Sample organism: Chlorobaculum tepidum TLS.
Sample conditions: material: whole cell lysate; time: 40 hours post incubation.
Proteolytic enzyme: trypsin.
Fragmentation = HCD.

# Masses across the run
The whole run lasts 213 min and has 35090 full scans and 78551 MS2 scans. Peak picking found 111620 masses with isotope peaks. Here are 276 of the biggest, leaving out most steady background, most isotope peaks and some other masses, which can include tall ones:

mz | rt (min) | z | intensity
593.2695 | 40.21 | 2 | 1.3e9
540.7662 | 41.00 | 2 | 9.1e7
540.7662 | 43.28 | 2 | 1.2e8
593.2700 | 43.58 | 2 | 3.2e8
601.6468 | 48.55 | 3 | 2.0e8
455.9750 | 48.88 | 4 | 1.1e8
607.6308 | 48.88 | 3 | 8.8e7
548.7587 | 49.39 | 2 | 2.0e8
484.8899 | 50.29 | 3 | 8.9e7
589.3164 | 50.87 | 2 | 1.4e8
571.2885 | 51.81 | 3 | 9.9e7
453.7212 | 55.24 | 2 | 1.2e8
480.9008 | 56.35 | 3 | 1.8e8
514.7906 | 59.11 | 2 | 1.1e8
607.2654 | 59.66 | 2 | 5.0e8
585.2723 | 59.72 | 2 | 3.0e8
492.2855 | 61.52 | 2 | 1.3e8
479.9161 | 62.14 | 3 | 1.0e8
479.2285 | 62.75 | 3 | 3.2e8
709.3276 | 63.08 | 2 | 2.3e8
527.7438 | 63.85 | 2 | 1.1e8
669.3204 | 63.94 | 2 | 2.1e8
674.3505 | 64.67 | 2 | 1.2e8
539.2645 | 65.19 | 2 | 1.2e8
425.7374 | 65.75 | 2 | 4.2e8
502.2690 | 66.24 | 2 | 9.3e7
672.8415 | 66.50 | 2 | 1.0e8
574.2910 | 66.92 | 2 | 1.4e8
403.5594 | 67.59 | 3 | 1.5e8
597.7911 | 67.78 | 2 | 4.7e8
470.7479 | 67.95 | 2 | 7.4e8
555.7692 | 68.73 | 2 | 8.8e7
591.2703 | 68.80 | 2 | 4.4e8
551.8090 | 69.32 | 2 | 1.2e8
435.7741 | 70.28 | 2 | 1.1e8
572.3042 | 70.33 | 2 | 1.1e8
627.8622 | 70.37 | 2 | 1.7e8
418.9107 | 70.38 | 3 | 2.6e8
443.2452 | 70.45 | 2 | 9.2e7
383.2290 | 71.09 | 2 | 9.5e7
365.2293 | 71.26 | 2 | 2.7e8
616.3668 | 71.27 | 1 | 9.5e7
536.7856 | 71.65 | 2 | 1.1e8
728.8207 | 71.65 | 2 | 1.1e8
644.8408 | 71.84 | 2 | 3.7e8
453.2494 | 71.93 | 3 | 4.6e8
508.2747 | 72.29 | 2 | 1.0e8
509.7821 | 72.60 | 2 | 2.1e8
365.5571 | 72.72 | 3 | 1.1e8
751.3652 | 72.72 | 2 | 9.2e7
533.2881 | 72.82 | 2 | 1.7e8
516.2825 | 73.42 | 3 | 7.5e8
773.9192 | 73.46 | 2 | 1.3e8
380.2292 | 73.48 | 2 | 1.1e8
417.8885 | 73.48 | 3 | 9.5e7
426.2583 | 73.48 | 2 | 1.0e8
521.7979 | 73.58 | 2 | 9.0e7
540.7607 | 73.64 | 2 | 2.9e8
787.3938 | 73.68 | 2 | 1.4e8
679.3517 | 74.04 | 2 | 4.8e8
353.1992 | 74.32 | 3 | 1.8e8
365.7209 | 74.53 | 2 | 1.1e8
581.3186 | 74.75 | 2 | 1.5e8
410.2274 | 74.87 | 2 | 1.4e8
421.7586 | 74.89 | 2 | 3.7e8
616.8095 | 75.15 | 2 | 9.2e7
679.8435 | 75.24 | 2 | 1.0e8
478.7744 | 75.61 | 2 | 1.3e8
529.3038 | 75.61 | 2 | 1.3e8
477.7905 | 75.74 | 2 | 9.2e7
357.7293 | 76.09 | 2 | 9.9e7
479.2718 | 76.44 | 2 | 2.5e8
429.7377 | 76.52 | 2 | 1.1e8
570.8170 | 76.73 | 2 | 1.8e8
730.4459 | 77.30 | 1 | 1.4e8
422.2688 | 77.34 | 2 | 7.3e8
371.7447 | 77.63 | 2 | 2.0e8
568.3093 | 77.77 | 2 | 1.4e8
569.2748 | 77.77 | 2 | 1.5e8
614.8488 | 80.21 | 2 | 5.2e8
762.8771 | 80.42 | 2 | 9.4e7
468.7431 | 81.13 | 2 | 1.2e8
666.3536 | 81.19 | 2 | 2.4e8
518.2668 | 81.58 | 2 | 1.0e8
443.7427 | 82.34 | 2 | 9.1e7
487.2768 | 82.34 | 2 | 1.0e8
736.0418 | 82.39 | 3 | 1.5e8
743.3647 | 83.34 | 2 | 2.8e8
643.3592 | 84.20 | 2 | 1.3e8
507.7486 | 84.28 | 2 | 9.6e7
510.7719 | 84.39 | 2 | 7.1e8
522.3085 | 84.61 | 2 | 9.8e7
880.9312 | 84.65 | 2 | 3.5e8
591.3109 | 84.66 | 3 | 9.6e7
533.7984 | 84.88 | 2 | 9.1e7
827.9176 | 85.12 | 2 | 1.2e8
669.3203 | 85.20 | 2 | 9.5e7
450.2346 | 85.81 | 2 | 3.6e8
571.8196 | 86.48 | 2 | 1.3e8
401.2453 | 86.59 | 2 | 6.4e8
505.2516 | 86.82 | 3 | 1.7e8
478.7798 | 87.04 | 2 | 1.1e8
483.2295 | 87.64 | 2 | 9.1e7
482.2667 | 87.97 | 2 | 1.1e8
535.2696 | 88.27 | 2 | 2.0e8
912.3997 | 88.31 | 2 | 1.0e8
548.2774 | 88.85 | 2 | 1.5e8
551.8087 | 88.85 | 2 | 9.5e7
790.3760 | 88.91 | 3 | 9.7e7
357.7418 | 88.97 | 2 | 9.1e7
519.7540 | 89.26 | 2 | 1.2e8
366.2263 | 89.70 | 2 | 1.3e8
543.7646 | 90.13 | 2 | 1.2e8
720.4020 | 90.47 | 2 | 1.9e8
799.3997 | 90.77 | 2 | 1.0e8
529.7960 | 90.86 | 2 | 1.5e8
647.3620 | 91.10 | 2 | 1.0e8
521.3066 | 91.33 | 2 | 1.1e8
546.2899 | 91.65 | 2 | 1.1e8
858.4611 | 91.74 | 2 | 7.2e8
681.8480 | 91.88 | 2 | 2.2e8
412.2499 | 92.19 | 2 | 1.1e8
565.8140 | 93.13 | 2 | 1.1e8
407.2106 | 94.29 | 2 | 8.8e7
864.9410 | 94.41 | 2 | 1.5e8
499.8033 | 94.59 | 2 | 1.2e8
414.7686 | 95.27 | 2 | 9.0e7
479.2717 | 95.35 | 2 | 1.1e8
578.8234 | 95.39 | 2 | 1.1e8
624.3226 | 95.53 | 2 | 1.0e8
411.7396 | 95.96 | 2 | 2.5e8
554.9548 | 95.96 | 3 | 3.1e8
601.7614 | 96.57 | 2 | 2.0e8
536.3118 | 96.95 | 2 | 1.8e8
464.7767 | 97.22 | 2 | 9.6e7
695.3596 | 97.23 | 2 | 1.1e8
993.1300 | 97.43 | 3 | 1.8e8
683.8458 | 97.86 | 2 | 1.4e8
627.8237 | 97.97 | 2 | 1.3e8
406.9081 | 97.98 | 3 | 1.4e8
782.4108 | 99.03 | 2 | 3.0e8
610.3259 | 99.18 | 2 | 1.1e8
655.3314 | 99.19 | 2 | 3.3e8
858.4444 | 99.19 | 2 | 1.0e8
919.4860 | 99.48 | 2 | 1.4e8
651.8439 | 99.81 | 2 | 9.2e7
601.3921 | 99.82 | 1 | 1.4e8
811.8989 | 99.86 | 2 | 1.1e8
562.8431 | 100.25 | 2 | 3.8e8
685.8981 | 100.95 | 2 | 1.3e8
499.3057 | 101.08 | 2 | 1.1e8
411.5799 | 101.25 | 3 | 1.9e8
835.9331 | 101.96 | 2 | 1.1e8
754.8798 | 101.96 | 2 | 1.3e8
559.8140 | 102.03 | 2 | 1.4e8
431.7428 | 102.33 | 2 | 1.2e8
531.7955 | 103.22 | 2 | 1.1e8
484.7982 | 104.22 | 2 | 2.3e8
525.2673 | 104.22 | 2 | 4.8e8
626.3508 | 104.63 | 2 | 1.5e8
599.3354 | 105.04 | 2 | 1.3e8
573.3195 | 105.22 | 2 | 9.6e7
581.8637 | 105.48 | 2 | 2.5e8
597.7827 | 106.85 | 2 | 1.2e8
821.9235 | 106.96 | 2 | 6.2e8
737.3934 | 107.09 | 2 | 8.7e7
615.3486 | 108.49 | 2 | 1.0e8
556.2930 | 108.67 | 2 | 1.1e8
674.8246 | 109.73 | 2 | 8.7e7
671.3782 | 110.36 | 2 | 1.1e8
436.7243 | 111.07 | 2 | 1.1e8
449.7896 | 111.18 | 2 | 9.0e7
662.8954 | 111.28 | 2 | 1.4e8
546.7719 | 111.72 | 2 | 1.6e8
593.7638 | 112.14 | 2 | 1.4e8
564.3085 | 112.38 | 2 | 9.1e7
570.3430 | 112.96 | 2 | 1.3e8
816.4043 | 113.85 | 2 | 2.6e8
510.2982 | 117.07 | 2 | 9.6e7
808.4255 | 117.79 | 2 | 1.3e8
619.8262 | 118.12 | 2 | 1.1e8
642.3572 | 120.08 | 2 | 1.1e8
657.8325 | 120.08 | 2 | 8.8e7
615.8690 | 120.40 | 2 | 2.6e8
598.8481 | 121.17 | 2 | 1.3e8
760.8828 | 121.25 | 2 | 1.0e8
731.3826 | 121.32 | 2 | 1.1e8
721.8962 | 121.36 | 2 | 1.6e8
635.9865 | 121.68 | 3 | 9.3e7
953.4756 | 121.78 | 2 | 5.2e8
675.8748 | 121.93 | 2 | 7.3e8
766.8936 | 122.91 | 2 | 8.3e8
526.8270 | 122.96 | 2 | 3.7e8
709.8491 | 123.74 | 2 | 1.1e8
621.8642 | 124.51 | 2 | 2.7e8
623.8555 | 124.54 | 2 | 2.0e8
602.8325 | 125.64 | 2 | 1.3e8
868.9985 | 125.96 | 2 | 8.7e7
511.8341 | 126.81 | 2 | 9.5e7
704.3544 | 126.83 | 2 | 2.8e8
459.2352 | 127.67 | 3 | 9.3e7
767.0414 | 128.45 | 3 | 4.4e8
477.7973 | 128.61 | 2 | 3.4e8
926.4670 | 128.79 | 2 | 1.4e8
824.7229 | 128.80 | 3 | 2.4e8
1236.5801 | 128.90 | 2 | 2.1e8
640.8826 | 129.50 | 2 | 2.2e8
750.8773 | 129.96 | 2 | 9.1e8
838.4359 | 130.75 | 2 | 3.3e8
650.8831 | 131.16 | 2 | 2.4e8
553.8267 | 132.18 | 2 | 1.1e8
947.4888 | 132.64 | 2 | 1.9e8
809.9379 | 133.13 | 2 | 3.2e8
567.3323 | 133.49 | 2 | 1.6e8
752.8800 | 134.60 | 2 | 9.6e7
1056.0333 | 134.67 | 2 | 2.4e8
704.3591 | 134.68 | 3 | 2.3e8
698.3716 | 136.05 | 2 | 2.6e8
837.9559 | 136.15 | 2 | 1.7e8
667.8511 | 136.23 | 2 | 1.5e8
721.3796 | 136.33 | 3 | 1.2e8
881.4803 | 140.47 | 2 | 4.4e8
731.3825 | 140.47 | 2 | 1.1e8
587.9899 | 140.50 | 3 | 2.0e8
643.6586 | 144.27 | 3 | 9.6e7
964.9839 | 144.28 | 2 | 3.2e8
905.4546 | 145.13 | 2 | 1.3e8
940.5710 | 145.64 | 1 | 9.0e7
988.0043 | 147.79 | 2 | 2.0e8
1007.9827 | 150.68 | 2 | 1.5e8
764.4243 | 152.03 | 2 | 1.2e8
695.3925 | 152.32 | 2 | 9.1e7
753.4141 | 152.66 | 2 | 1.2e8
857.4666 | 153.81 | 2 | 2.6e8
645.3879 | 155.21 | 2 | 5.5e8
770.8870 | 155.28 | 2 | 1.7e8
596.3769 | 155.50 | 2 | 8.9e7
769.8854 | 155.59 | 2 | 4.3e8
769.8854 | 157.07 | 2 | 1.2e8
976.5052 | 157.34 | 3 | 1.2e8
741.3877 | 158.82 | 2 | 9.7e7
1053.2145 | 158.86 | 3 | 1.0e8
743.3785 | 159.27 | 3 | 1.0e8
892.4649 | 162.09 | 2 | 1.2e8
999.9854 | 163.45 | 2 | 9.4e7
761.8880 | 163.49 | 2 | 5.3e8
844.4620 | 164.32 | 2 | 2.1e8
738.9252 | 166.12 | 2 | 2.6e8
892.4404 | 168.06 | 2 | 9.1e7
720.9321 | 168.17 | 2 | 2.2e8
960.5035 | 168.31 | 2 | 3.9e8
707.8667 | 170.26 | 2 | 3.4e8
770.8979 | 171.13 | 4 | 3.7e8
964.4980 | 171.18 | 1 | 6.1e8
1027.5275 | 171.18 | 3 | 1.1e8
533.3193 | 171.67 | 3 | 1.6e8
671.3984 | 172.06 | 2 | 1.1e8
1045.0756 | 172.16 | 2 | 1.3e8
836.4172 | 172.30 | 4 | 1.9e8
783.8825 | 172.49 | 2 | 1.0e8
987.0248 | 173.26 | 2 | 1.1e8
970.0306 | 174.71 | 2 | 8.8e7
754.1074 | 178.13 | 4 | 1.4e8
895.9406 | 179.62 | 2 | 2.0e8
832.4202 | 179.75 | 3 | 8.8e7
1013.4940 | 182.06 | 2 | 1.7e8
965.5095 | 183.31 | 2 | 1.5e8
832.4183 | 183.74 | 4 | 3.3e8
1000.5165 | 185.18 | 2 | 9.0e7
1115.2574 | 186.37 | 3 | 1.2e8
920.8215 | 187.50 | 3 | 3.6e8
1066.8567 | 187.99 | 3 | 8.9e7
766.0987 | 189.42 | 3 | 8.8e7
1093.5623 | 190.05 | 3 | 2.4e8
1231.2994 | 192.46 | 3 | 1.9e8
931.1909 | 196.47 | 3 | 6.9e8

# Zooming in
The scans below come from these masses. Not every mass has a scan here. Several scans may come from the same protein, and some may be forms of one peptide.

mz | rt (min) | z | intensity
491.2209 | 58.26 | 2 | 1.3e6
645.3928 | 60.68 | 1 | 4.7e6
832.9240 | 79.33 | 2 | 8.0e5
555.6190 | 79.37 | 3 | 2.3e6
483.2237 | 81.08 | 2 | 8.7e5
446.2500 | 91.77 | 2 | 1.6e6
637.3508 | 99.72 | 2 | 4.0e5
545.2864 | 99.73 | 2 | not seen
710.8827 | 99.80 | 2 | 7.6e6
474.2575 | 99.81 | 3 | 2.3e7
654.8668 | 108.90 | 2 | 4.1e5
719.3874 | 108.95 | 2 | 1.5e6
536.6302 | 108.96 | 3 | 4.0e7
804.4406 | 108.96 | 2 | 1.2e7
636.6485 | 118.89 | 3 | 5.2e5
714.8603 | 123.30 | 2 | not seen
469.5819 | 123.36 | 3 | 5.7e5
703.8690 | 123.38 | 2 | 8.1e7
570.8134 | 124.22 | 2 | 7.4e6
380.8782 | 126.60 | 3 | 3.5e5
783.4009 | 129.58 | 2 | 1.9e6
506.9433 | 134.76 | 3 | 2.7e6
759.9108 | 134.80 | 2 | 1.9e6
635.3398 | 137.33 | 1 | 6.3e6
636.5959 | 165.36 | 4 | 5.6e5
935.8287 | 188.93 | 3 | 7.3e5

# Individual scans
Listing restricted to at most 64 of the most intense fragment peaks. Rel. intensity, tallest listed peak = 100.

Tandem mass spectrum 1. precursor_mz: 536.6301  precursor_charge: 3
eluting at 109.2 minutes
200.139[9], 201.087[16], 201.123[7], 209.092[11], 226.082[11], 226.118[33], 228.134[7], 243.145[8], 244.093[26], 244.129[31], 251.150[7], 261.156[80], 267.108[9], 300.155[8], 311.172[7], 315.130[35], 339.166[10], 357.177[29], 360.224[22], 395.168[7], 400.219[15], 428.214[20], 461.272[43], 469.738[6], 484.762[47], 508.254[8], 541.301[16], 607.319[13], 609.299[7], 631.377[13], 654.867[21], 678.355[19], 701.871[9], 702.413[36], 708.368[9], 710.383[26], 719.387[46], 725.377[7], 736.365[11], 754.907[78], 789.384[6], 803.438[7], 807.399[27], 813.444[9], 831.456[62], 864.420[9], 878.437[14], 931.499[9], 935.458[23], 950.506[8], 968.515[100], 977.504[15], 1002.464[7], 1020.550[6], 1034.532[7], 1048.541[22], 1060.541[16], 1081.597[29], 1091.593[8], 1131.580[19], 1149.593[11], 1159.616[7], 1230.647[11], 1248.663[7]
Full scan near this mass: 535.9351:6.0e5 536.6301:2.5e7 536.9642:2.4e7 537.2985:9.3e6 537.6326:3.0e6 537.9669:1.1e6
Proposed sequence: VAENLLHEAGITVNK (99%)
Protein: Serine hydroxymethyltransferase (glyA, Q8KC36)
Peak labels: 261.156 -> y2, 360.224 -> y3, 461.272 -> y4, 631.377 -> y6, 702.413 -> y7, 831.456 -> y8, 968.515 -> y9, 484.762 -> y9^2, 1081.597 -> y10, 541.301 -> y10^2, 654.867 -> y12^2, 719.387 -> y13^2, 754.907 -> y14^2, 300.155 -> b3, 977.504 -> b9, 1034.532 -> b10, 1248.663 -> b12, 243.145 -> y2-H2O, 244.129 -> y2-NH3, 813.444 -> y8-H2O, 950.506 -> y9-H2O, 710.383 -> y13-H2O^2, 1230.647 -> b12-H2O, 200.139 -> NL-CO internal, 201.087 -> AE internal, 201.123 -> TV internal, 226.082 -> EN-H2O internal, 228.134 -> NL internal, 244.093 -> EN internal, 251.150 -> LH internal, 267.108 -> HE internal, 315.130 -> AEN internal, 339.166 -> ENL-H2O internal, 357.177 -> ENL internal, 395.168 -> HEAG internal, 428.214 -> AENL internal

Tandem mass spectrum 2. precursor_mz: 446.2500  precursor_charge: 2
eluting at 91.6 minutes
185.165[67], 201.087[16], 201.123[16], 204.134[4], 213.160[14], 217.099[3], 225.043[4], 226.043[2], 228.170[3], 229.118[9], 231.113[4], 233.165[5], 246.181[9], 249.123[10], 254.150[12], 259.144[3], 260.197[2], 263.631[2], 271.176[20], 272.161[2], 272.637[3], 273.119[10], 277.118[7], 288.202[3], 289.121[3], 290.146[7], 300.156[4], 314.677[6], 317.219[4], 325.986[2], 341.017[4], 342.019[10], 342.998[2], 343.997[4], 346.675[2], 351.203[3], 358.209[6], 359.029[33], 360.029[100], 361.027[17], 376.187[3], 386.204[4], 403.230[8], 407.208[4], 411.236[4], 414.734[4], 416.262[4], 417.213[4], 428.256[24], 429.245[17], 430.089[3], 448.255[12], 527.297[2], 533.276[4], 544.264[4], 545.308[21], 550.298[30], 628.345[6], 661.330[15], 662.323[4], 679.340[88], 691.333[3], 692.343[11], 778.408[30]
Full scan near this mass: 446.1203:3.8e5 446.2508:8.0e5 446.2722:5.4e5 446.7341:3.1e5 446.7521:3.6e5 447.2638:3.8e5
Proposed sequence: IVEFIDR (99%)
Protein: Serine hydroxymethyltransferase (glyA, Q8KC36)
Peak labels: 290.146 -> y2, 403.230 -> y3, 550.298 -> y4, 679.340 -> y5, 778.408 -> y6, 213.160 -> b2, 273.119 -> y2-NH3, 386.204 -> y3-NH3, 533.276 -> y4-NH3, 661.330 -> y5-H2O, 185.165 -> a2, 376.187 -> VEF internal

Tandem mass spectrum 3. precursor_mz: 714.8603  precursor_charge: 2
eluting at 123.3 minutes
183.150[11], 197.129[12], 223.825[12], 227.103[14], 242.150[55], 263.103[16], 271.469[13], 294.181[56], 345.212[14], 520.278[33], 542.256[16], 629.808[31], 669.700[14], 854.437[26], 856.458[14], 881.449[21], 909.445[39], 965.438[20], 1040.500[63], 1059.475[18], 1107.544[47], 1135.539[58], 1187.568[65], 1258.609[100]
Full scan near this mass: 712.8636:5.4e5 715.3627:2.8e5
Proposed sequence: AVAFGEALQPEFK + a sodium ion in place of a proton (+21.982 Da) (site open) (90%)
Protein: Serine hydroxymethyltransferase (glyA, Q8KC36)
Peak labels: 294.181 -> y2, 542.256 -> y4, 854.437 -> y7, 1040.500 -> y9, 1187.568 -> y10, 1258.609 -> y11, 629.808 -> y11^2, 242.150 -> b3, 1135.539 -> b11, 1107.544 -> a11

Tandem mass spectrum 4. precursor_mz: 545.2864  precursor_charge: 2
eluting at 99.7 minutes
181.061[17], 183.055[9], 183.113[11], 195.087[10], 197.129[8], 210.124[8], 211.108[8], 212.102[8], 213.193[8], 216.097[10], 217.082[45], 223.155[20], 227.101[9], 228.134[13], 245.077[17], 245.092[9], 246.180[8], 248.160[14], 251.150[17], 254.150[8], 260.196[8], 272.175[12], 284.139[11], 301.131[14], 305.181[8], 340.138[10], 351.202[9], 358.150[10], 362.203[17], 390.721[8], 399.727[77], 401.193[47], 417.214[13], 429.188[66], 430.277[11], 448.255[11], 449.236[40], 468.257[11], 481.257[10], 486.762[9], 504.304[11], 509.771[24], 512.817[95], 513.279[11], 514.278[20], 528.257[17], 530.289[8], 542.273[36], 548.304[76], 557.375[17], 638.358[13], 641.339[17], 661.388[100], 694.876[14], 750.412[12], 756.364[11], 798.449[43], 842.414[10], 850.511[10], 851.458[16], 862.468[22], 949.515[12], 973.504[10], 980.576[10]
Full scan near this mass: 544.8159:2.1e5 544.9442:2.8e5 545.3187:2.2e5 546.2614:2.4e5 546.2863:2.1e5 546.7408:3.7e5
Proposed sequence: AGYHIVSGGTK (99%)
Protein: Serine hydroxymethyltransferase (glyA, Q8KC36)
Peak labels: 248.160 -> y2, 305.181 -> y3, 362.203 -> y4, 449.236 -> y5, 548.304 -> y6, 661.388 -> y7, 798.449 -> y8, 399.727 -> y8^2, 481.257 -> y9^2, 509.771 -> y10^2, 429.188 -> b4, 542.273 -> b5, 641.339 -> b6, 842.414 -> b9, 530.289 -> y6-H2O, 390.721 -> y8-H2O^2, 401.193 -> a4, 514.278 -> a5, 216.097 -> GGT internal, 223.155 -> HI-CO internal, 251.150 -> HI internal, 301.131 -> YH internal, 358.150 -> GYH internal, 513.279 -> YHIV internal

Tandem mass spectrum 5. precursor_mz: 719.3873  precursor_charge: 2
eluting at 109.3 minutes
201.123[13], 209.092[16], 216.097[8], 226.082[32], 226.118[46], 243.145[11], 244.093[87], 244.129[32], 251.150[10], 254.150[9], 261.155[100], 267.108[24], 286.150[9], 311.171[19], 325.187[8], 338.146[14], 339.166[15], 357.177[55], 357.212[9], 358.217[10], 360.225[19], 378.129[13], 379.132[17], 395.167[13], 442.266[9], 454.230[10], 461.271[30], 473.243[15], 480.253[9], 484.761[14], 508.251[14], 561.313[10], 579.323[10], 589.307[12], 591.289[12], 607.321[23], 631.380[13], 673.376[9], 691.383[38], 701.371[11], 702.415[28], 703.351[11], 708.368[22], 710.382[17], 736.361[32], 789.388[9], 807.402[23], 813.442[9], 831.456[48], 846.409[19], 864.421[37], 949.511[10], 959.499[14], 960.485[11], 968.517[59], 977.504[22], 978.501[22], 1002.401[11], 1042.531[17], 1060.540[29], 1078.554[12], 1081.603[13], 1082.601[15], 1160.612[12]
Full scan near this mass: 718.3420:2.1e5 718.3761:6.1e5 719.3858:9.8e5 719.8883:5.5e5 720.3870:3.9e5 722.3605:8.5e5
Compared with scan 1, this peptide measures about 170.11 Da lighter. The two peak together, so the shorter may have broken off the longer in the ion source. The peaks in common include that scan's y3, y4, y6, y7, y8, y9, y9^2 and y10. Moved by the same mass: that scan's b9 to 807.402 (b7 here), b10 to 864.421 (b8 here), b12 to 1078.554 (b10 here).
Proposed sequence: ENLLHEAGITVNK (99%)
Protein: Serine hydroxymethyltransferase (glyA, Q8KC36)
Peak labels: 261.155 -> y2, 360.225 -> y3, 461.271 -> y4, 631.380 -> y6, 702.415 -> y7, 831.456 -> y8, 968.517 -> y9, 484.761 -> y9^2, 1081.603 -> y10, 244.093 -> b2, 357.177 -> b3, 607.321 -> b5, 736.361 -> b6, 807.402 -> b7, 864.421 -> b8, 977.504 -> b9, 1078.554 -> b10, 243.145 -> y2-H2O, 244.129 -> y2-NH3, 813.442 -> y8-H2O, 226.082 -> b2-H2O, 339.166 -> b3-H2O, 789.388 -> b7-H2O, 846.409 -> b8-H2O, 959.499 -> b9-H2O, 960.485 -> b9-NH3, 480.253 -> b9-H2O^2, 1060.540 -> b10-H2O, 216.097 -> a2, 579.323 -> a5, 708.368 -> a6, 949.511 -> a9, 710.382 -> precursor-H2O^2, 201.123 -> TV internal, 251.150 -> LH internal, 267.108 -> HE internal, 338.146 -> HEA internal, 395.167 -> HEAG internal, 978.501 -> b9 isotope, 1082.601 -> y10 isotope

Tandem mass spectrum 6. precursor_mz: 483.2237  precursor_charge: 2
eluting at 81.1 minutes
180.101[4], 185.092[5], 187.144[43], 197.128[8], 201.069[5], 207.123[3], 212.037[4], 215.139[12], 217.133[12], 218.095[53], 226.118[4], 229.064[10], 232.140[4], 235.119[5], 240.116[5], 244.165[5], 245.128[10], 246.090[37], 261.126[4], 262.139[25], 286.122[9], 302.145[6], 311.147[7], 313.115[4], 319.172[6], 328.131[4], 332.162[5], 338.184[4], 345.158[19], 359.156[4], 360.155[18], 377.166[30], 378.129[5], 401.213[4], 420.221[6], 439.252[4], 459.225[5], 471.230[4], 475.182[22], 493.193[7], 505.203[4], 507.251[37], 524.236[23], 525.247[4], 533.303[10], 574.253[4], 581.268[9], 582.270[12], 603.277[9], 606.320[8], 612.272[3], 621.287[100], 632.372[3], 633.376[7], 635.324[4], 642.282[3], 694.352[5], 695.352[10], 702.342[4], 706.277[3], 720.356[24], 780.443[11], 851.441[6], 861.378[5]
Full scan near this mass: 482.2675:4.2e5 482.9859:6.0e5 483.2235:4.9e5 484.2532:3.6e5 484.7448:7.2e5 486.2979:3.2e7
Proposed sequence: NMVPFDDK (99%)
Protein: Serine hydroxymethyltransferase (glyA, Q8KC36)
Peak labels: 262.139 -> y2, 377.166 -> y3, 524.236 -> y4, 621.287 -> y5, 311.147 -> y5^2, 720.356 -> y6, 246.090 -> b2, 345.158 -> b3, 359.156 -> y3-H2O, 603.277 -> y5-H2O, 302.145 -> y5-H2O^2, 702.342 -> y6-H2O, 229.064 -> b2-NH3, 328.131 -> b3-NH3, 218.095 -> a2, 197.128 -> VP internal, 217.133 -> PF-CO internal, 245.128 -> PF internal, 360.155 -> PFD internal, 378.129 -> FDD internal, 459.225 -> VPFD internal, 475.182 -> PFDD internal

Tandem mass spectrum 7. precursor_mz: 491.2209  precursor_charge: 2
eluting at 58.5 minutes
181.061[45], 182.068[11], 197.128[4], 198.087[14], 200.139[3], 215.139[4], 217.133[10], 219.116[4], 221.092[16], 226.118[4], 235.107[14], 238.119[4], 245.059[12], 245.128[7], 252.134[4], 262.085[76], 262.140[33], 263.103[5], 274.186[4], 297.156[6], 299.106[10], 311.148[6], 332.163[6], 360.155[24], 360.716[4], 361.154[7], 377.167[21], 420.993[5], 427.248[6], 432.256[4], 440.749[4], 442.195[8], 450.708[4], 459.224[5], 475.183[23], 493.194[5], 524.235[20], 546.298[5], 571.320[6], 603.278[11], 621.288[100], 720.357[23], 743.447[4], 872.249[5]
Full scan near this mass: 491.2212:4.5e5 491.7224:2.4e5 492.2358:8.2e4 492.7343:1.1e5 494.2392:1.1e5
Against scan 6, this peptide measures about 15.99 Da heavier. Recurring here: scan 6's y2, y3, y4, y5, y5^2 and y6. Shifted by that mass: scan 6's b2 to 262.085, b3 to 361.154.
Proposed sequence: NM[+15.9949]VPFDDK (99%)
Protein: Serine hydroxymethyltransferase (glyA, Q8KC36)
Peak labels: 262.140 -> y2, 377.167 -> y3, 524.235 -> y4, 621.288 -> y5, 311.148 -> y5^2, 720.357 -> y6, 262.085 -> b2, 361.154 -> b3, 603.278 -> y5-H2O, 198.087 -> b2-CH4SO, 245.059 -> b2-NH3, 297.156 -> b3-CH4SO, 459.224 -> precursor-CH4SO^2, 197.128 -> VP internal, 217.133 -> PF-CO internal, 235.107 -> FD-CO internal, 245.128 -> PF internal, 263.103 -> FD internal, 360.155 -> PFD internal, 475.183 -> PFDD internal

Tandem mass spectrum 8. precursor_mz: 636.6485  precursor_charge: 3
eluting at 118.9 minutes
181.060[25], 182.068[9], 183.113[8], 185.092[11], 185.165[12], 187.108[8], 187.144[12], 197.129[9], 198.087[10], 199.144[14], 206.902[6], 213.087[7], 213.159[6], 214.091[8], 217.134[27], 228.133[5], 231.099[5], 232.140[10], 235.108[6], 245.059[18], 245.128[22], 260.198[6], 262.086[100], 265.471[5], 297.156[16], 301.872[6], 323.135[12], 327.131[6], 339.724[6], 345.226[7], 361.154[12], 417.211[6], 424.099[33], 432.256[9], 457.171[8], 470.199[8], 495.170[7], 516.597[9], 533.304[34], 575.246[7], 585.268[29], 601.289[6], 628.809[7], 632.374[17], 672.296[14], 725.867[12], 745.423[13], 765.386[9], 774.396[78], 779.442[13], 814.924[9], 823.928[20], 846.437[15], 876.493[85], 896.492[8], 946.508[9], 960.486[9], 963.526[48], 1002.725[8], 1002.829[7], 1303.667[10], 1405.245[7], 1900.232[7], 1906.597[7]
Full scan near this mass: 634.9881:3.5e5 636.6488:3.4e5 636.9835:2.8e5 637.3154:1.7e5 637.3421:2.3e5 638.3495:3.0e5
Proposed sequence: NM[+15.9949]VPFD[-18.0106]DKSPFVTSGIR (45%); or NM[+15.9949]VPFDD[-18.0106]KSPFVTSGIR (45%)
Positional isomers that this scan does not fully resolve.
Protein: Serine hydroxymethyltransferase (glyA, Q8KC36)
Peak labels for the first candidate: 345.226 -> y3, 432.256 -> y4, 533.304 -> y5, 632.374 -> y6, 779.442 -> y7, 876.493 -> y8, 963.526 -> y9, 1303.667 -> y12, 725.867 -> y13^2, 774.396 -> y14^2, 516.597 -> y14^3, 823.928 -> y15^2, 262.086 -> b2, 361.154 -> b3, 765.386 -> y14-H2O^2, 814.924 -> y15-H2O^2, 198.087 -> b2-CH4SO, 245.059 -> b2-NH3, 297.156 -> b3-CH4SO, 185.092 -> SP internal, 197.129 -> VP internal, 217.134 -> PF-CO internal, 245.128 -> PF internal, 457.171 -> PFD[-18.0106]D internal, 585.268 -> PFD[-18.0106]DK internal, 672.296 -> PFD[-18.0106]DKS internal

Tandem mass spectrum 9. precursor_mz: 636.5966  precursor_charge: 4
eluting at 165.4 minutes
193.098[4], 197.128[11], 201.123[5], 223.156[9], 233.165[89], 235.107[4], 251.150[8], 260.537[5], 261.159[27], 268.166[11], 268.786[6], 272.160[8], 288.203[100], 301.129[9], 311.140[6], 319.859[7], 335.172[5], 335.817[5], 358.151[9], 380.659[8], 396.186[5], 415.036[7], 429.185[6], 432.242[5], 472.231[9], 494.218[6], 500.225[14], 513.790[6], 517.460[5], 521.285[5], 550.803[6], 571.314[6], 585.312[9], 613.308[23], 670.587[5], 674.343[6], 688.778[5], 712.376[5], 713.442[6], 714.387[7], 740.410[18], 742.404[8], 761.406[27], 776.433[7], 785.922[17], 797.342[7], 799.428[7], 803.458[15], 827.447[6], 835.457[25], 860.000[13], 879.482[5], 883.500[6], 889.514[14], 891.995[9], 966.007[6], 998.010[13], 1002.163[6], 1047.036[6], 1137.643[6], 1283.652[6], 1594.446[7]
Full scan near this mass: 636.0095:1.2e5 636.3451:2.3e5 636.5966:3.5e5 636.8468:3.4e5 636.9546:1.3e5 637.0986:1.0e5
Proposed sequence: FLAAGYHIVSGGTKNHLM[+15.9949]LLDLR with an M+1 precursor (90%)
Protein: Serine hydroxymethyltransferase (glyA, Q8KC36)
Peak labels: 288.203 -> y2, 776.433 -> y6, 889.514 -> y7, 513.790 -> y8^2, 742.404 -> y13^2, 785.922 -> y14^2, 835.457 -> y15^2, 891.995 -> y16^2, 761.406 -> y21^3, 261.159 -> b2, 803.458 -> y15-CH4SO^2, 860.000 -> y16-CH4SO^2, 233.165 -> a2, 223.156 -> HI-CO internal, 251.150 -> HI internal, 301.129 -> YH internal, 358.151 -> GYH internal, 429.185 -> AGYH internal

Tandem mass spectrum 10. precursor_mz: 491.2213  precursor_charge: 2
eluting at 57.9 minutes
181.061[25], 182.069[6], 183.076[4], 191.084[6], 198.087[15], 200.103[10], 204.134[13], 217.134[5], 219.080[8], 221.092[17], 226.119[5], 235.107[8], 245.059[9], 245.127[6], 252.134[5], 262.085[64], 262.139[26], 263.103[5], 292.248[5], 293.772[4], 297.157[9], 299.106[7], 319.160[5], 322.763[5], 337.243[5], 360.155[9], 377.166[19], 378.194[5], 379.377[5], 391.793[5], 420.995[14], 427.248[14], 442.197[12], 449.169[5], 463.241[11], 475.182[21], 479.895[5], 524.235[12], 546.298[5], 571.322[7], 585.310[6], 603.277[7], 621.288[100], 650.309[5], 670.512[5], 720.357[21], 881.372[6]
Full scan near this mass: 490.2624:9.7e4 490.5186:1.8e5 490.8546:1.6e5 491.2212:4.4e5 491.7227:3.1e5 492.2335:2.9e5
The same precursor as scan 7. Shared peaks include that scan's b2, y2, y3, y4, y5 and y6.
Proposed sequence: NM[+15.9949]VPFDDK (99%)
Protein: Serine hydroxymethyltransferase (glyA, Q8KC36)
Peak labels: 262.139 -> y2, 377.166 -> y3, 524.235 -> y4, 621.288 -> y5, 720.357 -> y6, 262.085 -> b2, 603.277 -> y5-H2O, 198.087 -> b2-CH4SO, 245.059 -> b2-NH3, 297.157 -> b3-CH4SO, 217.134 -> PF-CO internal, 235.107 -> FD-CO internal, 245.127 -> PF internal, 263.103 -> FD internal, 360.155 -> PFD internal, 475.182 -> PFDD internal

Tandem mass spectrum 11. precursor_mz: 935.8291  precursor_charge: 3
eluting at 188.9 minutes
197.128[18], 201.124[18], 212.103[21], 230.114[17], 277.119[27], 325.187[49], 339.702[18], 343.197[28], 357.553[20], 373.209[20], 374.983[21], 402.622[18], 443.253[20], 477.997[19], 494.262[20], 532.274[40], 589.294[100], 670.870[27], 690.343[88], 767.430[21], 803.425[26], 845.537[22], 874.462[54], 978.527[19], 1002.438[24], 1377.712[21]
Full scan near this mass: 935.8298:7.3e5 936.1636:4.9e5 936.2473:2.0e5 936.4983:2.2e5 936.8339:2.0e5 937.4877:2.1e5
Proposed sequence: QTILPNLSLEIFEGEFVAITGPSGSGK with an M+1 precursor (90%)
Protein: Lipoprotein-releasing system ATP-binding protein LolD 1 (lolD1, Q8KF76)
Peak labels: 532.274 -> y6, 589.294 -> y7, 690.343 -> y8, 803.425 -> y9, 874.462 -> y10, 230.114 -> b2, 343.197 -> b3, 212.103 -> b2-H2O, 325.187 -> b3-H2O, 201.124 -> LS internal, 277.119 -> FE internal, 443.253 -> LSLE internal

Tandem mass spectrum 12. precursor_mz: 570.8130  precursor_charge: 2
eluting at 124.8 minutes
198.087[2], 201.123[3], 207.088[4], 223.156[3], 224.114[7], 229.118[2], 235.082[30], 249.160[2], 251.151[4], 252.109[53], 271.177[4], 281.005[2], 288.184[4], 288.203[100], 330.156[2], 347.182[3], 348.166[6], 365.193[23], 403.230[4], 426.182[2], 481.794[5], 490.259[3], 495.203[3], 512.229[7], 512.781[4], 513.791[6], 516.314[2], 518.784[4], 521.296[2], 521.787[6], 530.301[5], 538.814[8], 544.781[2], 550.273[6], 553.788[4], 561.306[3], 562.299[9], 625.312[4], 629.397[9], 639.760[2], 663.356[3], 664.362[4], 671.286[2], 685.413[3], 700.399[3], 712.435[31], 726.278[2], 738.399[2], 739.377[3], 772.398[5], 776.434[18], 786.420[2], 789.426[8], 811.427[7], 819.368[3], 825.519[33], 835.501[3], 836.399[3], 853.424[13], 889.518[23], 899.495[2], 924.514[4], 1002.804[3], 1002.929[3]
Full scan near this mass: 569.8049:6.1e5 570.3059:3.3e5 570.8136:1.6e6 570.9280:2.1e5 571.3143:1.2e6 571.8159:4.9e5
Proposed sequence: NHLM[+15.9949]LLDLR (99%)
Protein: Serine hydroxymethyltransferase (glyA, Q8KC36)
Peak labels: 288.203 -> y2, 403.230 -> y3, 516.314 -> y4, 629.397 -> y5, 776.434 -> y6, 889.518 -> y7, 513.791 -> y8^2, 252.109 -> b2, 365.193 -> b3, 512.229 -> b4, 625.312 -> b5, 738.399 -> b6, 853.424 -> b7, 271.177 -> y2-NH3, 712.435 -> y6-CH4SO, 825.519 -> y7-CH4SO, 481.794 -> y8-CH4SO^2, 235.082 -> b2-NH3, 347.182 -> b3-H2O, 348.166 -> b3-NH3, 495.203 -> b4-NH3, 789.426 -> b7-CH4SO, 836.399 -> b7-NH3, 224.114 -> a2, 538.814 -> precursor-CH4SO^2, 562.299 -> precursor-NH3^2, 201.123 -> LD-CO internal, 223.156 -> HL-CO internal, 229.118 -> LD internal, 251.151 -> HL internal

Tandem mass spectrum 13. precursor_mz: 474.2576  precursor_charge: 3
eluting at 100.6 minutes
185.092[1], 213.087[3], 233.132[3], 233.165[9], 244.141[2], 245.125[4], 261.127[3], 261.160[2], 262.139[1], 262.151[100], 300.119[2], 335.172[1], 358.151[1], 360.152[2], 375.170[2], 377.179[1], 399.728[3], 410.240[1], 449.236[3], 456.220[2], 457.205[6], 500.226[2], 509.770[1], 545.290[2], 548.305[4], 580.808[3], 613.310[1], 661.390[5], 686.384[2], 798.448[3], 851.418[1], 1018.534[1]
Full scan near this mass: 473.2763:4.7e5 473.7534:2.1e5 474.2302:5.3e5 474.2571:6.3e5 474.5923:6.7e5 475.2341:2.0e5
Compared with scan 4, this peptide measures about 331.19 Da heavier. Shared peaks include that scan's y5, y6, y7, y8, y8^2 and y10^2.
Proposed sequence: FLAAGYHIVSGGTK (99%)
Protein: Serine hydroxymethyltransferase (glyA, Q8KC36)
Peak labels: 449.236 -> y5, 548.305 -> y6, 661.390 -> y7, 798.448 -> y8, 399.728 -> y8^2, 1018.534 -> y10, 509.770 -> y10^2, 545.290 -> y11^2, 580.808 -> y12^2, 261.160 -> b2, 233.165 -> a2

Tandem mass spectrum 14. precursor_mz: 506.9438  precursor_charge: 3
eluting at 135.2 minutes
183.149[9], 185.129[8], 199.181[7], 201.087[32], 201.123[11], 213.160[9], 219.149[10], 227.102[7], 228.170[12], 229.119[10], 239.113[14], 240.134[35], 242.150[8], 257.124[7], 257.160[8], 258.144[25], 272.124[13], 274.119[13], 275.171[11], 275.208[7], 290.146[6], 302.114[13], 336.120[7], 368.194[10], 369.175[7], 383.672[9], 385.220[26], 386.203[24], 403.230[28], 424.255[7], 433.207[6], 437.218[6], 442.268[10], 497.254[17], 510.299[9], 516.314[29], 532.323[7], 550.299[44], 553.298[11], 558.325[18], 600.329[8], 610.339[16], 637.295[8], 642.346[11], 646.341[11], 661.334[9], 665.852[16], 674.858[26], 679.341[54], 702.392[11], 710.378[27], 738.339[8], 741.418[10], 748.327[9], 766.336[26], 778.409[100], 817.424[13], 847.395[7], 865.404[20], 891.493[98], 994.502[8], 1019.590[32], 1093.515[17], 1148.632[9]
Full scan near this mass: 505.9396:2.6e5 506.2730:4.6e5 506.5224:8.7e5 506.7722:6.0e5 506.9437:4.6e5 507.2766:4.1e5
Compared with scan 2, this peptide measures about 627.32 Da heavier. The peaks in common include scan 2's y2, y3, y4, y5 and y6.
Proposed sequence: VAEAEKIVEFIDR (99%)
Protein: Serine hydroxymethyltransferase (glyA, Q8KC36)
Peak labels: 290.146 -> y2, 403.230 -> y3, 550.299 -> y4, 679.341 -> y5, 778.409 -> y6, 891.493 -> y7, 1019.590 -> y8, 510.299 -> y8^2, 1148.632 -> y9, 610.339 -> y10^2, 674.858 -> y11^2, 710.378 -> y12^2, 741.418 -> b7, 385.220 -> y3-H2O, 386.203 -> y3-NH3, 661.334 -> y5-H2O, 665.852 -> y11-H2O^2, 201.087 -> AE internal, 201.123 -> VE-CO internal, 213.160 -> IV internal, 229.119 -> VE internal, 240.134 -> EK-H2O internal, 258.144 -> EK internal, 272.124 -> AEA internal, 442.268 -> AEKI internal

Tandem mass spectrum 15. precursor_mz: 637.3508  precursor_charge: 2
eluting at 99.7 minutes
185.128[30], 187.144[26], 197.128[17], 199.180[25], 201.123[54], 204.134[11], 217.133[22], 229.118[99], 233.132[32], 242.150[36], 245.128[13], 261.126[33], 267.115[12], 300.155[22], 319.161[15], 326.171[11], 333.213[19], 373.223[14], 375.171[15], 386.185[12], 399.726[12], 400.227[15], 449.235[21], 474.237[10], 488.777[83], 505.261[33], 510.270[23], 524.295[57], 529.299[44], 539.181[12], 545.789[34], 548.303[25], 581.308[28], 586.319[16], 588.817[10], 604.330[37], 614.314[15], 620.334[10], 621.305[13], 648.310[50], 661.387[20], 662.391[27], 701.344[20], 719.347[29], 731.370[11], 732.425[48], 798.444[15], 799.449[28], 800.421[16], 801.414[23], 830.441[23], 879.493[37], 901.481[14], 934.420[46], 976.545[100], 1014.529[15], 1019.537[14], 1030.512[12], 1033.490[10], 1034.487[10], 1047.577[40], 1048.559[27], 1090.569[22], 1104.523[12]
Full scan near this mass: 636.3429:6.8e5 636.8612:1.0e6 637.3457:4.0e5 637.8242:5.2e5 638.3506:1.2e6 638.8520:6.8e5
Compared with scan 13, the neutral mass is about 147.06 Da lighter. Recurring here: scan 13's y5, y6, y7, y8 and y8^2.
Proposed sequence: LAAGYHIVSGGTK (55%)
Protein: Serine hydroxymethyltransferase (glyA, Q8KC36), if the peptide is right
Peak labels: 449.235 -> y5, 548.303 -> y6, 661.387 -> y7, 798.444 -> y8, 399.726 -> y8^2, 185.128 -> b2

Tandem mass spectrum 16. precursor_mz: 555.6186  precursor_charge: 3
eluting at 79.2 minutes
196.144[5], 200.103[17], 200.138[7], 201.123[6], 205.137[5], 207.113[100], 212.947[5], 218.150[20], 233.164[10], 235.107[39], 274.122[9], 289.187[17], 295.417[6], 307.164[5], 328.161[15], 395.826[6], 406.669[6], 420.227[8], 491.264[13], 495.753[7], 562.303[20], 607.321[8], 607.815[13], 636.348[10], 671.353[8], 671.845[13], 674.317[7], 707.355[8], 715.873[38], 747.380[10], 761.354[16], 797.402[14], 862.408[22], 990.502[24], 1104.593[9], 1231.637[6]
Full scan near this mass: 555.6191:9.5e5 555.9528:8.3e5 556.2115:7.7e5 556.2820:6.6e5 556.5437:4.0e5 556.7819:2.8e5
Proposed sequence: AYAQQIKDNAAAMAAK (99%)
Protein: Serine hydroxymethyltransferase (glyA, Q8KC36)
Peak labels: 218.150 -> y2, 289.187 -> y3, 420.227 -> y4, 491.264 -> y5, 562.303 -> y6, 747.380 -> y8, 862.408 -> y9, 990.502 -> y10, 495.753 -> y10^2, 1231.637 -> y12, 715.873 -> y14^2, 797.402 -> y15^2, 235.107 -> b2, 200.138 -> y2-H2O, 201.123 -> y2-NH3, 607.321 -> y12-H2O^2, 607.815 -> y12-NH3^2, 671.353 -> y13-H2O^2, 671.845 -> y13-NH3^2, 707.355 -> y14-NH3^2, 207.113 -> a2, 200.103 -> AQ internal, 274.122 -> AAM internal, 328.161 -> AQQ internal

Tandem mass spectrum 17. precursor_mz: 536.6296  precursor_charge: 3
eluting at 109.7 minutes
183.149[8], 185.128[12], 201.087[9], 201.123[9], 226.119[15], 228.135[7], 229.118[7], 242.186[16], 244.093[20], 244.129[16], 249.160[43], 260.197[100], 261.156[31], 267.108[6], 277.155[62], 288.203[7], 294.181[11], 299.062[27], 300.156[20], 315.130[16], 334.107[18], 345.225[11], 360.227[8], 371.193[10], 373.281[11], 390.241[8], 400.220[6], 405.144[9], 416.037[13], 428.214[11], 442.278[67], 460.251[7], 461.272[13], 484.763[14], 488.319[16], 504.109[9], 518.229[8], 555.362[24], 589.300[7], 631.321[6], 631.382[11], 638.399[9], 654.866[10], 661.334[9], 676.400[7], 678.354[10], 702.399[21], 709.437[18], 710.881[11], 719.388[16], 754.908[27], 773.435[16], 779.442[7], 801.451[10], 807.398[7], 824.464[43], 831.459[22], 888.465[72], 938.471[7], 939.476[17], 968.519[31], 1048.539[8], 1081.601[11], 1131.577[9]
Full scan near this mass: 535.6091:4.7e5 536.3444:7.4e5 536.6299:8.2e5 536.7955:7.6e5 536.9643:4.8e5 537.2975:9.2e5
Same precursor as scan 1. Shared peaks include that scan's y6, y8, y9, y9^2, y10, y12^2, y13^2 and y14^2.
Proposed sequence: VAENLLHEAGITVNK (99%)
Protein: Serine hydroxymethyltransferase (glyA, Q8KC36)
Peak labels: 261.156 -> y2, 360.227 -> y3, 461.272 -> y4, 631.382 -> y6, 831.459 -> y8, 968.519 -> y9, 484.763 -> y9^2, 1081.601 -> y10, 654.866 -> y12^2, 719.388 -> y13^2, 754.908 -> y14^2, 300.156 -> b3, 244.129 -> y2-NH3, 710.881 -> y13-NH3^2, 888.465 -> b8-H2O, 315.130 -> AEN internal, 428.214 -> AENL internal
Probable second peptide in the scan: AIDAM[+15.9949]IPIGR, 2+, precursor 536.80. Ions: 185.128 -> b2, 345.225 -> y3, 371.193 -> b4, 442.278 -> y4, 518.229 -> b5, 555.362 -> y5, 702.399 -> y6, 773.435 -> y7

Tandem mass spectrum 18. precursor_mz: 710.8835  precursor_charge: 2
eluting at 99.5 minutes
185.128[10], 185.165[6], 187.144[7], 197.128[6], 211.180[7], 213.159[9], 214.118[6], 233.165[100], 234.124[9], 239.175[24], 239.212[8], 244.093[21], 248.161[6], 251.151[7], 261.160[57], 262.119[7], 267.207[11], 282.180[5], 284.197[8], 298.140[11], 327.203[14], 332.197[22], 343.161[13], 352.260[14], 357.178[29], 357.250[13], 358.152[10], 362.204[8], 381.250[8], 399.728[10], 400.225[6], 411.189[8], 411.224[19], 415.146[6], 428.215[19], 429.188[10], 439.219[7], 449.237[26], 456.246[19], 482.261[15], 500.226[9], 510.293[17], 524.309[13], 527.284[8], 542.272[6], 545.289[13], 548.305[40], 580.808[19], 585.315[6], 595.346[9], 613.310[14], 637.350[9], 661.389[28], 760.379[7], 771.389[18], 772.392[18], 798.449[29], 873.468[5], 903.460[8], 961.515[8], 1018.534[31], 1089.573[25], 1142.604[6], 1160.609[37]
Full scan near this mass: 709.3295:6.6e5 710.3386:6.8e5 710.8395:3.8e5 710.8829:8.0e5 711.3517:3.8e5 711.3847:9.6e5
The same neutral mass as scan 13, in a different charge state. Shared peaks include that scan's y5, y6, y7, y8, y8^2, y10, y11^2 and y12^2.
Proposed sequence: FLAAGYHIVSGGTK (99%)
Protein: Serine hydroxymethyltransferase (glyA, Q8KC36)
Peak labels: 248.161 -> y2, 362.204 -> y4, 449.237 -> y5, 548.305 -> y6, 661.389 -> y7, 798.449 -> y8, 399.728 -> y8^2, 961.515 -> y9, 1018.534 -> y10, 1089.573 -> y11, 545.289 -> y11^2, 1160.609 -> y12, 580.808 -> y12^2, 637.350 -> y13^2, 261.160 -> b2, 332.197 -> b3, 760.379 -> b7, 873.468 -> b8, 1142.604 -> y12-H2O, 233.165 -> a2, 185.128 -> LA internal, 185.165 -> IV-CO internal, 213.159 -> IV internal, 251.151 -> HI internal, 358.152 -> GYH internal, 429.188 -> AGYH internal

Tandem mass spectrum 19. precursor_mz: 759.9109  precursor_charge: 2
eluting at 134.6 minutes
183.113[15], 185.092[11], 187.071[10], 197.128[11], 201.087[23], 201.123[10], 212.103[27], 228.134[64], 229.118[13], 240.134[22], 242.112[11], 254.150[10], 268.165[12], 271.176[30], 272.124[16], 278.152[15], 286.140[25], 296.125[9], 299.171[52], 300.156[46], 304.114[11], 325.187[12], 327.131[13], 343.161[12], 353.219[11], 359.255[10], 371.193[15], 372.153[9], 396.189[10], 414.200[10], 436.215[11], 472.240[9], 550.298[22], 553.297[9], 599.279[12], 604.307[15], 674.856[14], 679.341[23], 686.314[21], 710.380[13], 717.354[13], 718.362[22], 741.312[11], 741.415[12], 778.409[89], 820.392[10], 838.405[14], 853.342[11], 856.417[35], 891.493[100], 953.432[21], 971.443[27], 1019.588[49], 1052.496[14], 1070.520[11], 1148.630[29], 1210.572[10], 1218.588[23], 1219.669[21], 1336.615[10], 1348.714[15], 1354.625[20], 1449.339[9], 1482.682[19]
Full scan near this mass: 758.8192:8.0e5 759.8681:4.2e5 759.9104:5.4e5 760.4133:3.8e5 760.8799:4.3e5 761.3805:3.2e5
The same neutral mass as scan 14, in a different charge state. The peaks in common include that scan's y4, y5, y6, y7, y8, y9, y11^2 and y12^2.
Proposed sequence: VAEAEKIVEFIDR (99%)
Protein: Serine hydroxymethyltransferase (glyA, Q8KC36)
Peak labels: 550.298 -> y4, 679.341 -> y5, 778.409 -> y6, 891.493 -> y7, 1019.588 -> y8, 1148.630 -> y9, 1219.669 -> y10, 1348.714 -> y11, 674.856 -> y11^2, 710.380 -> y12^2, 300.156 -> b3, 371.193 -> b4, 741.415 -> b7, 272.124 -> AEA internal

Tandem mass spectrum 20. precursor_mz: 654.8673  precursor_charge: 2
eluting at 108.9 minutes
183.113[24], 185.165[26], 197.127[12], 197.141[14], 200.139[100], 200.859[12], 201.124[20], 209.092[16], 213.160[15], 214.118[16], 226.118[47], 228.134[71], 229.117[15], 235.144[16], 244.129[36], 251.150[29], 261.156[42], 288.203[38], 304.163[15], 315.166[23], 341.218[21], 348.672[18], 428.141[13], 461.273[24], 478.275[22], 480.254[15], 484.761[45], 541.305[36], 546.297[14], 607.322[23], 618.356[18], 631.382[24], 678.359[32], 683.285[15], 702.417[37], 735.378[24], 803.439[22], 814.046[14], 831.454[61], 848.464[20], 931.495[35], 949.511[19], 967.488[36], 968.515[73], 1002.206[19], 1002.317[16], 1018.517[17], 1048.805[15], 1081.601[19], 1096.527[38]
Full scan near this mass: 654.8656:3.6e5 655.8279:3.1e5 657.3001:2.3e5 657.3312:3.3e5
Against scan 5, the neutral mass is about 129.04 Da lighter. Recurring here: scan 5's y2, y4, y6, y7, y8, y9, y9^2 and y10. Shifted by that mass: that scan's b3 to 228.134 (b2 here), b5 to 478.275 (b4 here), b6 to 607.322 (b5 here), b7 to 678.359 (b6 here), b8 to 735.378 (b7 here).
Proposed sequence: NLLHEAGITVNK (99%)
Protein: Serine hydroxymethyltransferase (glyA, Q8KC36)
Peak labels: 261.156 -> y2, 461.273 -> y4, 631.382 -> y6, 702.417 -> y7, 831.454 -> y8, 968.515 -> y9, 484.761 -> y9^2, 1081.601 -> y10, 541.305 -> y10^2, 228.134 -> b2, 341.218 -> b3, 478.275 -> b4, 607.322 -> b5, 678.359 -> b6, 735.378 -> b7, 848.464 -> b8, 949.511 -> b9, 244.129 -> y2-NH3, 931.495 -> b9-H2O, 200.139 -> a2, 183.113 -> TV-H2O internal, 201.124 -> TV internal, 214.118 -> VN internal, 251.150 -> LH internal, 315.166 -> TVN internal

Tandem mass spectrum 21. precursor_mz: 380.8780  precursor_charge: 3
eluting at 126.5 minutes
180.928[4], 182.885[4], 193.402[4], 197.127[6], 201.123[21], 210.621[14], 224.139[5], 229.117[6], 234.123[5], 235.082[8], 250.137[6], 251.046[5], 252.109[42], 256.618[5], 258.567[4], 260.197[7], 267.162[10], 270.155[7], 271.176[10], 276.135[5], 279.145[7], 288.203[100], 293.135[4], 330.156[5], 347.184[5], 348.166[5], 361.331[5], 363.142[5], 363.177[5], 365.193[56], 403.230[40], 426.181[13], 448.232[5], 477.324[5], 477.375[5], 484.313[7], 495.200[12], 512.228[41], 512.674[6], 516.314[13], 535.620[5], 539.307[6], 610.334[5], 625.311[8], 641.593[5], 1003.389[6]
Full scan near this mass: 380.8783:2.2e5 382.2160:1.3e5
Same neutral mass as scan 12, at another charge, but 2 min later. Recurring here: that scan's b2, b3, b4, b5, y2, y3 and y4.
Proposed sequence: NHLM[+15.9949]LLDLR (99%)
Protein: Serine hydroxymethyltransferase (glyA, Q8KC36)
Peak labels: 288.203 -> y2, 403.230 -> y3, 516.314 -> y4, 252.109 -> b2, 365.193 -> b3, 512.228 -> b4, 256.618 -> b4^2, 625.311 -> b5, 271.176 -> y2-NH3, 235.082 -> b2-NH3, 347.184 -> b3-H2O, 348.166 -> b3-NH3, 448.232 -> b4-CH4SO, 495.200 -> b4-NH3, 201.123 -> LD-CO internal, 229.117 -> LD internal

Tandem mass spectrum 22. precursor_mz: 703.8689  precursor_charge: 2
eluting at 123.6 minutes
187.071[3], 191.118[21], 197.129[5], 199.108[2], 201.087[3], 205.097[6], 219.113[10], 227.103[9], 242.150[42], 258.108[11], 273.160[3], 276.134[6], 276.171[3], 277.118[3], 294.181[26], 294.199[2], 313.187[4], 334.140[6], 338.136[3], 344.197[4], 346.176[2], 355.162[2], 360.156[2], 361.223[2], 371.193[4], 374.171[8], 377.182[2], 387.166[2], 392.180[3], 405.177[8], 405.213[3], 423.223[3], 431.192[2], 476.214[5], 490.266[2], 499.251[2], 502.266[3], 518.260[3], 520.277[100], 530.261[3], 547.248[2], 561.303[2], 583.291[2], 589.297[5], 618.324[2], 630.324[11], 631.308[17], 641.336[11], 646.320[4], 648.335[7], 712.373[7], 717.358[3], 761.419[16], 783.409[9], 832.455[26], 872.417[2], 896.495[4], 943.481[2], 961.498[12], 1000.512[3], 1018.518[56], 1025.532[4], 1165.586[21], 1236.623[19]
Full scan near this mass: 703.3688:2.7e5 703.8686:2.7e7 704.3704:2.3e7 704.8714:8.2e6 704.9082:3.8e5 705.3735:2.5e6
Compared with scan 3, the neutral mass is about 21.98 Da lighter. Shared peaks include that scan's b3 and y2. Shifted by that mass: scan 3's y4 to 520.277, y7 to 832.455, y9 to 1018.518, y10 to 1165.586, y11 to 1236.623.
Proposed sequence: AVAFGEALQPEFK (99%)
Protein: Serine hydroxymethyltransferase (glyA, Q8KC36)
Peak labels: 294.181 -> y2, 423.223 -> y3, 520.277 -> y4, 648.335 -> y5, 761.419 -> y6, 832.455 -> y7, 961.498 -> y8, 1018.518 -> y9, 1165.586 -> y10, 1236.623 -> y11, 242.150 -> b3, 646.320 -> b7, 276.171 -> y2-H2O, 405.213 -> y3-H2O, 502.266 -> y4-H2O, 630.324 -> y5-H2O, 631.308 -> y5-NH3, 943.481 -> y8-H2O, 1000.512 -> y9-H2O, 618.324 -> a7, 187.071 -> GE internal, 191.118 -> AF-CO internal, 199.108 -> PE-CO internal, 201.087 -> EA internal, 205.097 -> FG internal, 219.113 -> AF internal, 227.103 -> PE internal, 258.108 -> GEA internal, 276.134 -> AFG internal, 277.118 -> EF internal, 313.187 -> ALQ internal, 334.140 -> FGE internal, 355.162 -> QPE internal, 371.193 -> GEAL internal, 374.171 -> PEF internal, 405.177 -> AFGE internal

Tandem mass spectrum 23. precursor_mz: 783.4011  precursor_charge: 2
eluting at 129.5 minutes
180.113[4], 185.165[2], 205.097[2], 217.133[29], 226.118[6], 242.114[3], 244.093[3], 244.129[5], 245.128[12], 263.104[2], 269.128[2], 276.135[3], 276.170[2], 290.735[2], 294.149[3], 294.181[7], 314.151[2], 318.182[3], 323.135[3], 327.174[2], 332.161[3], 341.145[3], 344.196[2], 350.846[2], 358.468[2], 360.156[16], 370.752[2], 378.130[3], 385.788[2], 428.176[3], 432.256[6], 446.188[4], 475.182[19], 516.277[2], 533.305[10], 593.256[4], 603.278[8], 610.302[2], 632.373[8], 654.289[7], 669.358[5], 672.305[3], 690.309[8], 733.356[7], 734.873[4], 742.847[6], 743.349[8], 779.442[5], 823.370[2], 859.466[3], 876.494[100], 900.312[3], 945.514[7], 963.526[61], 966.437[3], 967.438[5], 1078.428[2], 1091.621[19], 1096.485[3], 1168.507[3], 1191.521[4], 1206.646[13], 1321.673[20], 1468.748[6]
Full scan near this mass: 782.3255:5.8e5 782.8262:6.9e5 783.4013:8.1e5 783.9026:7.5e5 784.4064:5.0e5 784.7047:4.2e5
Proposed sequence: PFDDKSPFVTSGIR (99%)
Protein: Serine hydroxymethyltransferase (glyA, Q8KC36)
Peak labels: 432.256 -> y4, 533.305 -> y5, 632.373 -> y6, 779.442 -> y7, 876.494 -> y8, 963.526 -> y9, 1091.621 -> y10, 1206.646 -> y11, 1321.673 -> y12, 1468.748 -> y13, 734.873 -> y13^2, 245.128 -> b2, 360.156 -> b3, 475.182 -> b4, 603.278 -> b5, 690.309 -> b6, 516.277 -> y5-NH3, 859.466 -> y8-NH3, 945.514 -> y9-H2O, 672.305 -> b6-H2O, 217.133 -> a2, 332.161 -> a3, 244.129 -> DK internal, 263.104 -> FD internal, 344.196 -> PFV internal, 378.130 -> FDD internal, 446.188 -> DDKS internal

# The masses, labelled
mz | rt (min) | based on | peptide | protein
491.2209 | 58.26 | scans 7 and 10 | NM[+15.9949]VPFDDK | glyA
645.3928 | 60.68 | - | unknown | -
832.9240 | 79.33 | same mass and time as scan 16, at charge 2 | AYAQQIKDNAAAMAAK | glyA
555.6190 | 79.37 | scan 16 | AYAQQIKDNAAAMAAK | glyA
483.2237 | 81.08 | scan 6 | NMVPFDDK | glyA
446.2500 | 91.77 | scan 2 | IVEFIDR | glyA
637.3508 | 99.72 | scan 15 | LAAGYHIVSGGTK (uncertain) | glyA, if the peptide is right
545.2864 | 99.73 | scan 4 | AGYHIVSGGTK | glyA
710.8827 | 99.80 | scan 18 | FLAAGYHIVSGGTK | glyA
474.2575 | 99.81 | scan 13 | FLAAGYHIVSGGTK | glyA
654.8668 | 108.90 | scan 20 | NLLHEAGITVNK | glyA
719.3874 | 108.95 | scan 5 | ENLLHEAGITVNK | glyA
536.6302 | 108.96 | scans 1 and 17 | VAENLLHEAGITVNK | glyA
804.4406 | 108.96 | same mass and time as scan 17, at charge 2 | VAENLLHEAGITVNK | glyA
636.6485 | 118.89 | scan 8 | NM[+15.9949]VPFD[-18.0106]DKSPFVTSGIR (site uncertain) | glyA
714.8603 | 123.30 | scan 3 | AVAFGEALQPEFK and a sodium ion in place of a proton (+21.982 Da), position not fixed by the fragments | glyA
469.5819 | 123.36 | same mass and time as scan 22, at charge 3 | AVAFGEALQPEFK | glyA
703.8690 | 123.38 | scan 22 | AVAFGEALQPEFK | glyA
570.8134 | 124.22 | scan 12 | NHLM[+15.9949]LLDLR | glyA
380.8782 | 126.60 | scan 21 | NHLM[+15.9949]LLDLR | glyA
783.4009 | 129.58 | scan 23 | PFDDKSPFVTSGIR | glyA
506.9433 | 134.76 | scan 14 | VAEAEKIVEFIDR | glyA
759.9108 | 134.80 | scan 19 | VAEAEKIVEFIDR | glyA
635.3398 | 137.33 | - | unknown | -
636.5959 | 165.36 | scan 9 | FLAAGYHIVSGGTKNHLM[+15.9949]LLDLR with an M+1 precursor | glyA
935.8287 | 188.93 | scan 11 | QTILPNLSLEIFEGEFVAITGPSGSGK with an M+1 precursor | lolD1

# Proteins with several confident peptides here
- Scans 1, 2, 3, 4, 5, 6, 7, 8, 9, 10, 12, 13, 14, 16, 17, 18, 19, 20, 21, 22 and 23: 14 peptides of Serine hydroxymethyltransferase (glyA, Q8KC36). These scans cover residues 288-339, 347-378 and 391-403 of its 440 residues. Scan 15 may belong here too.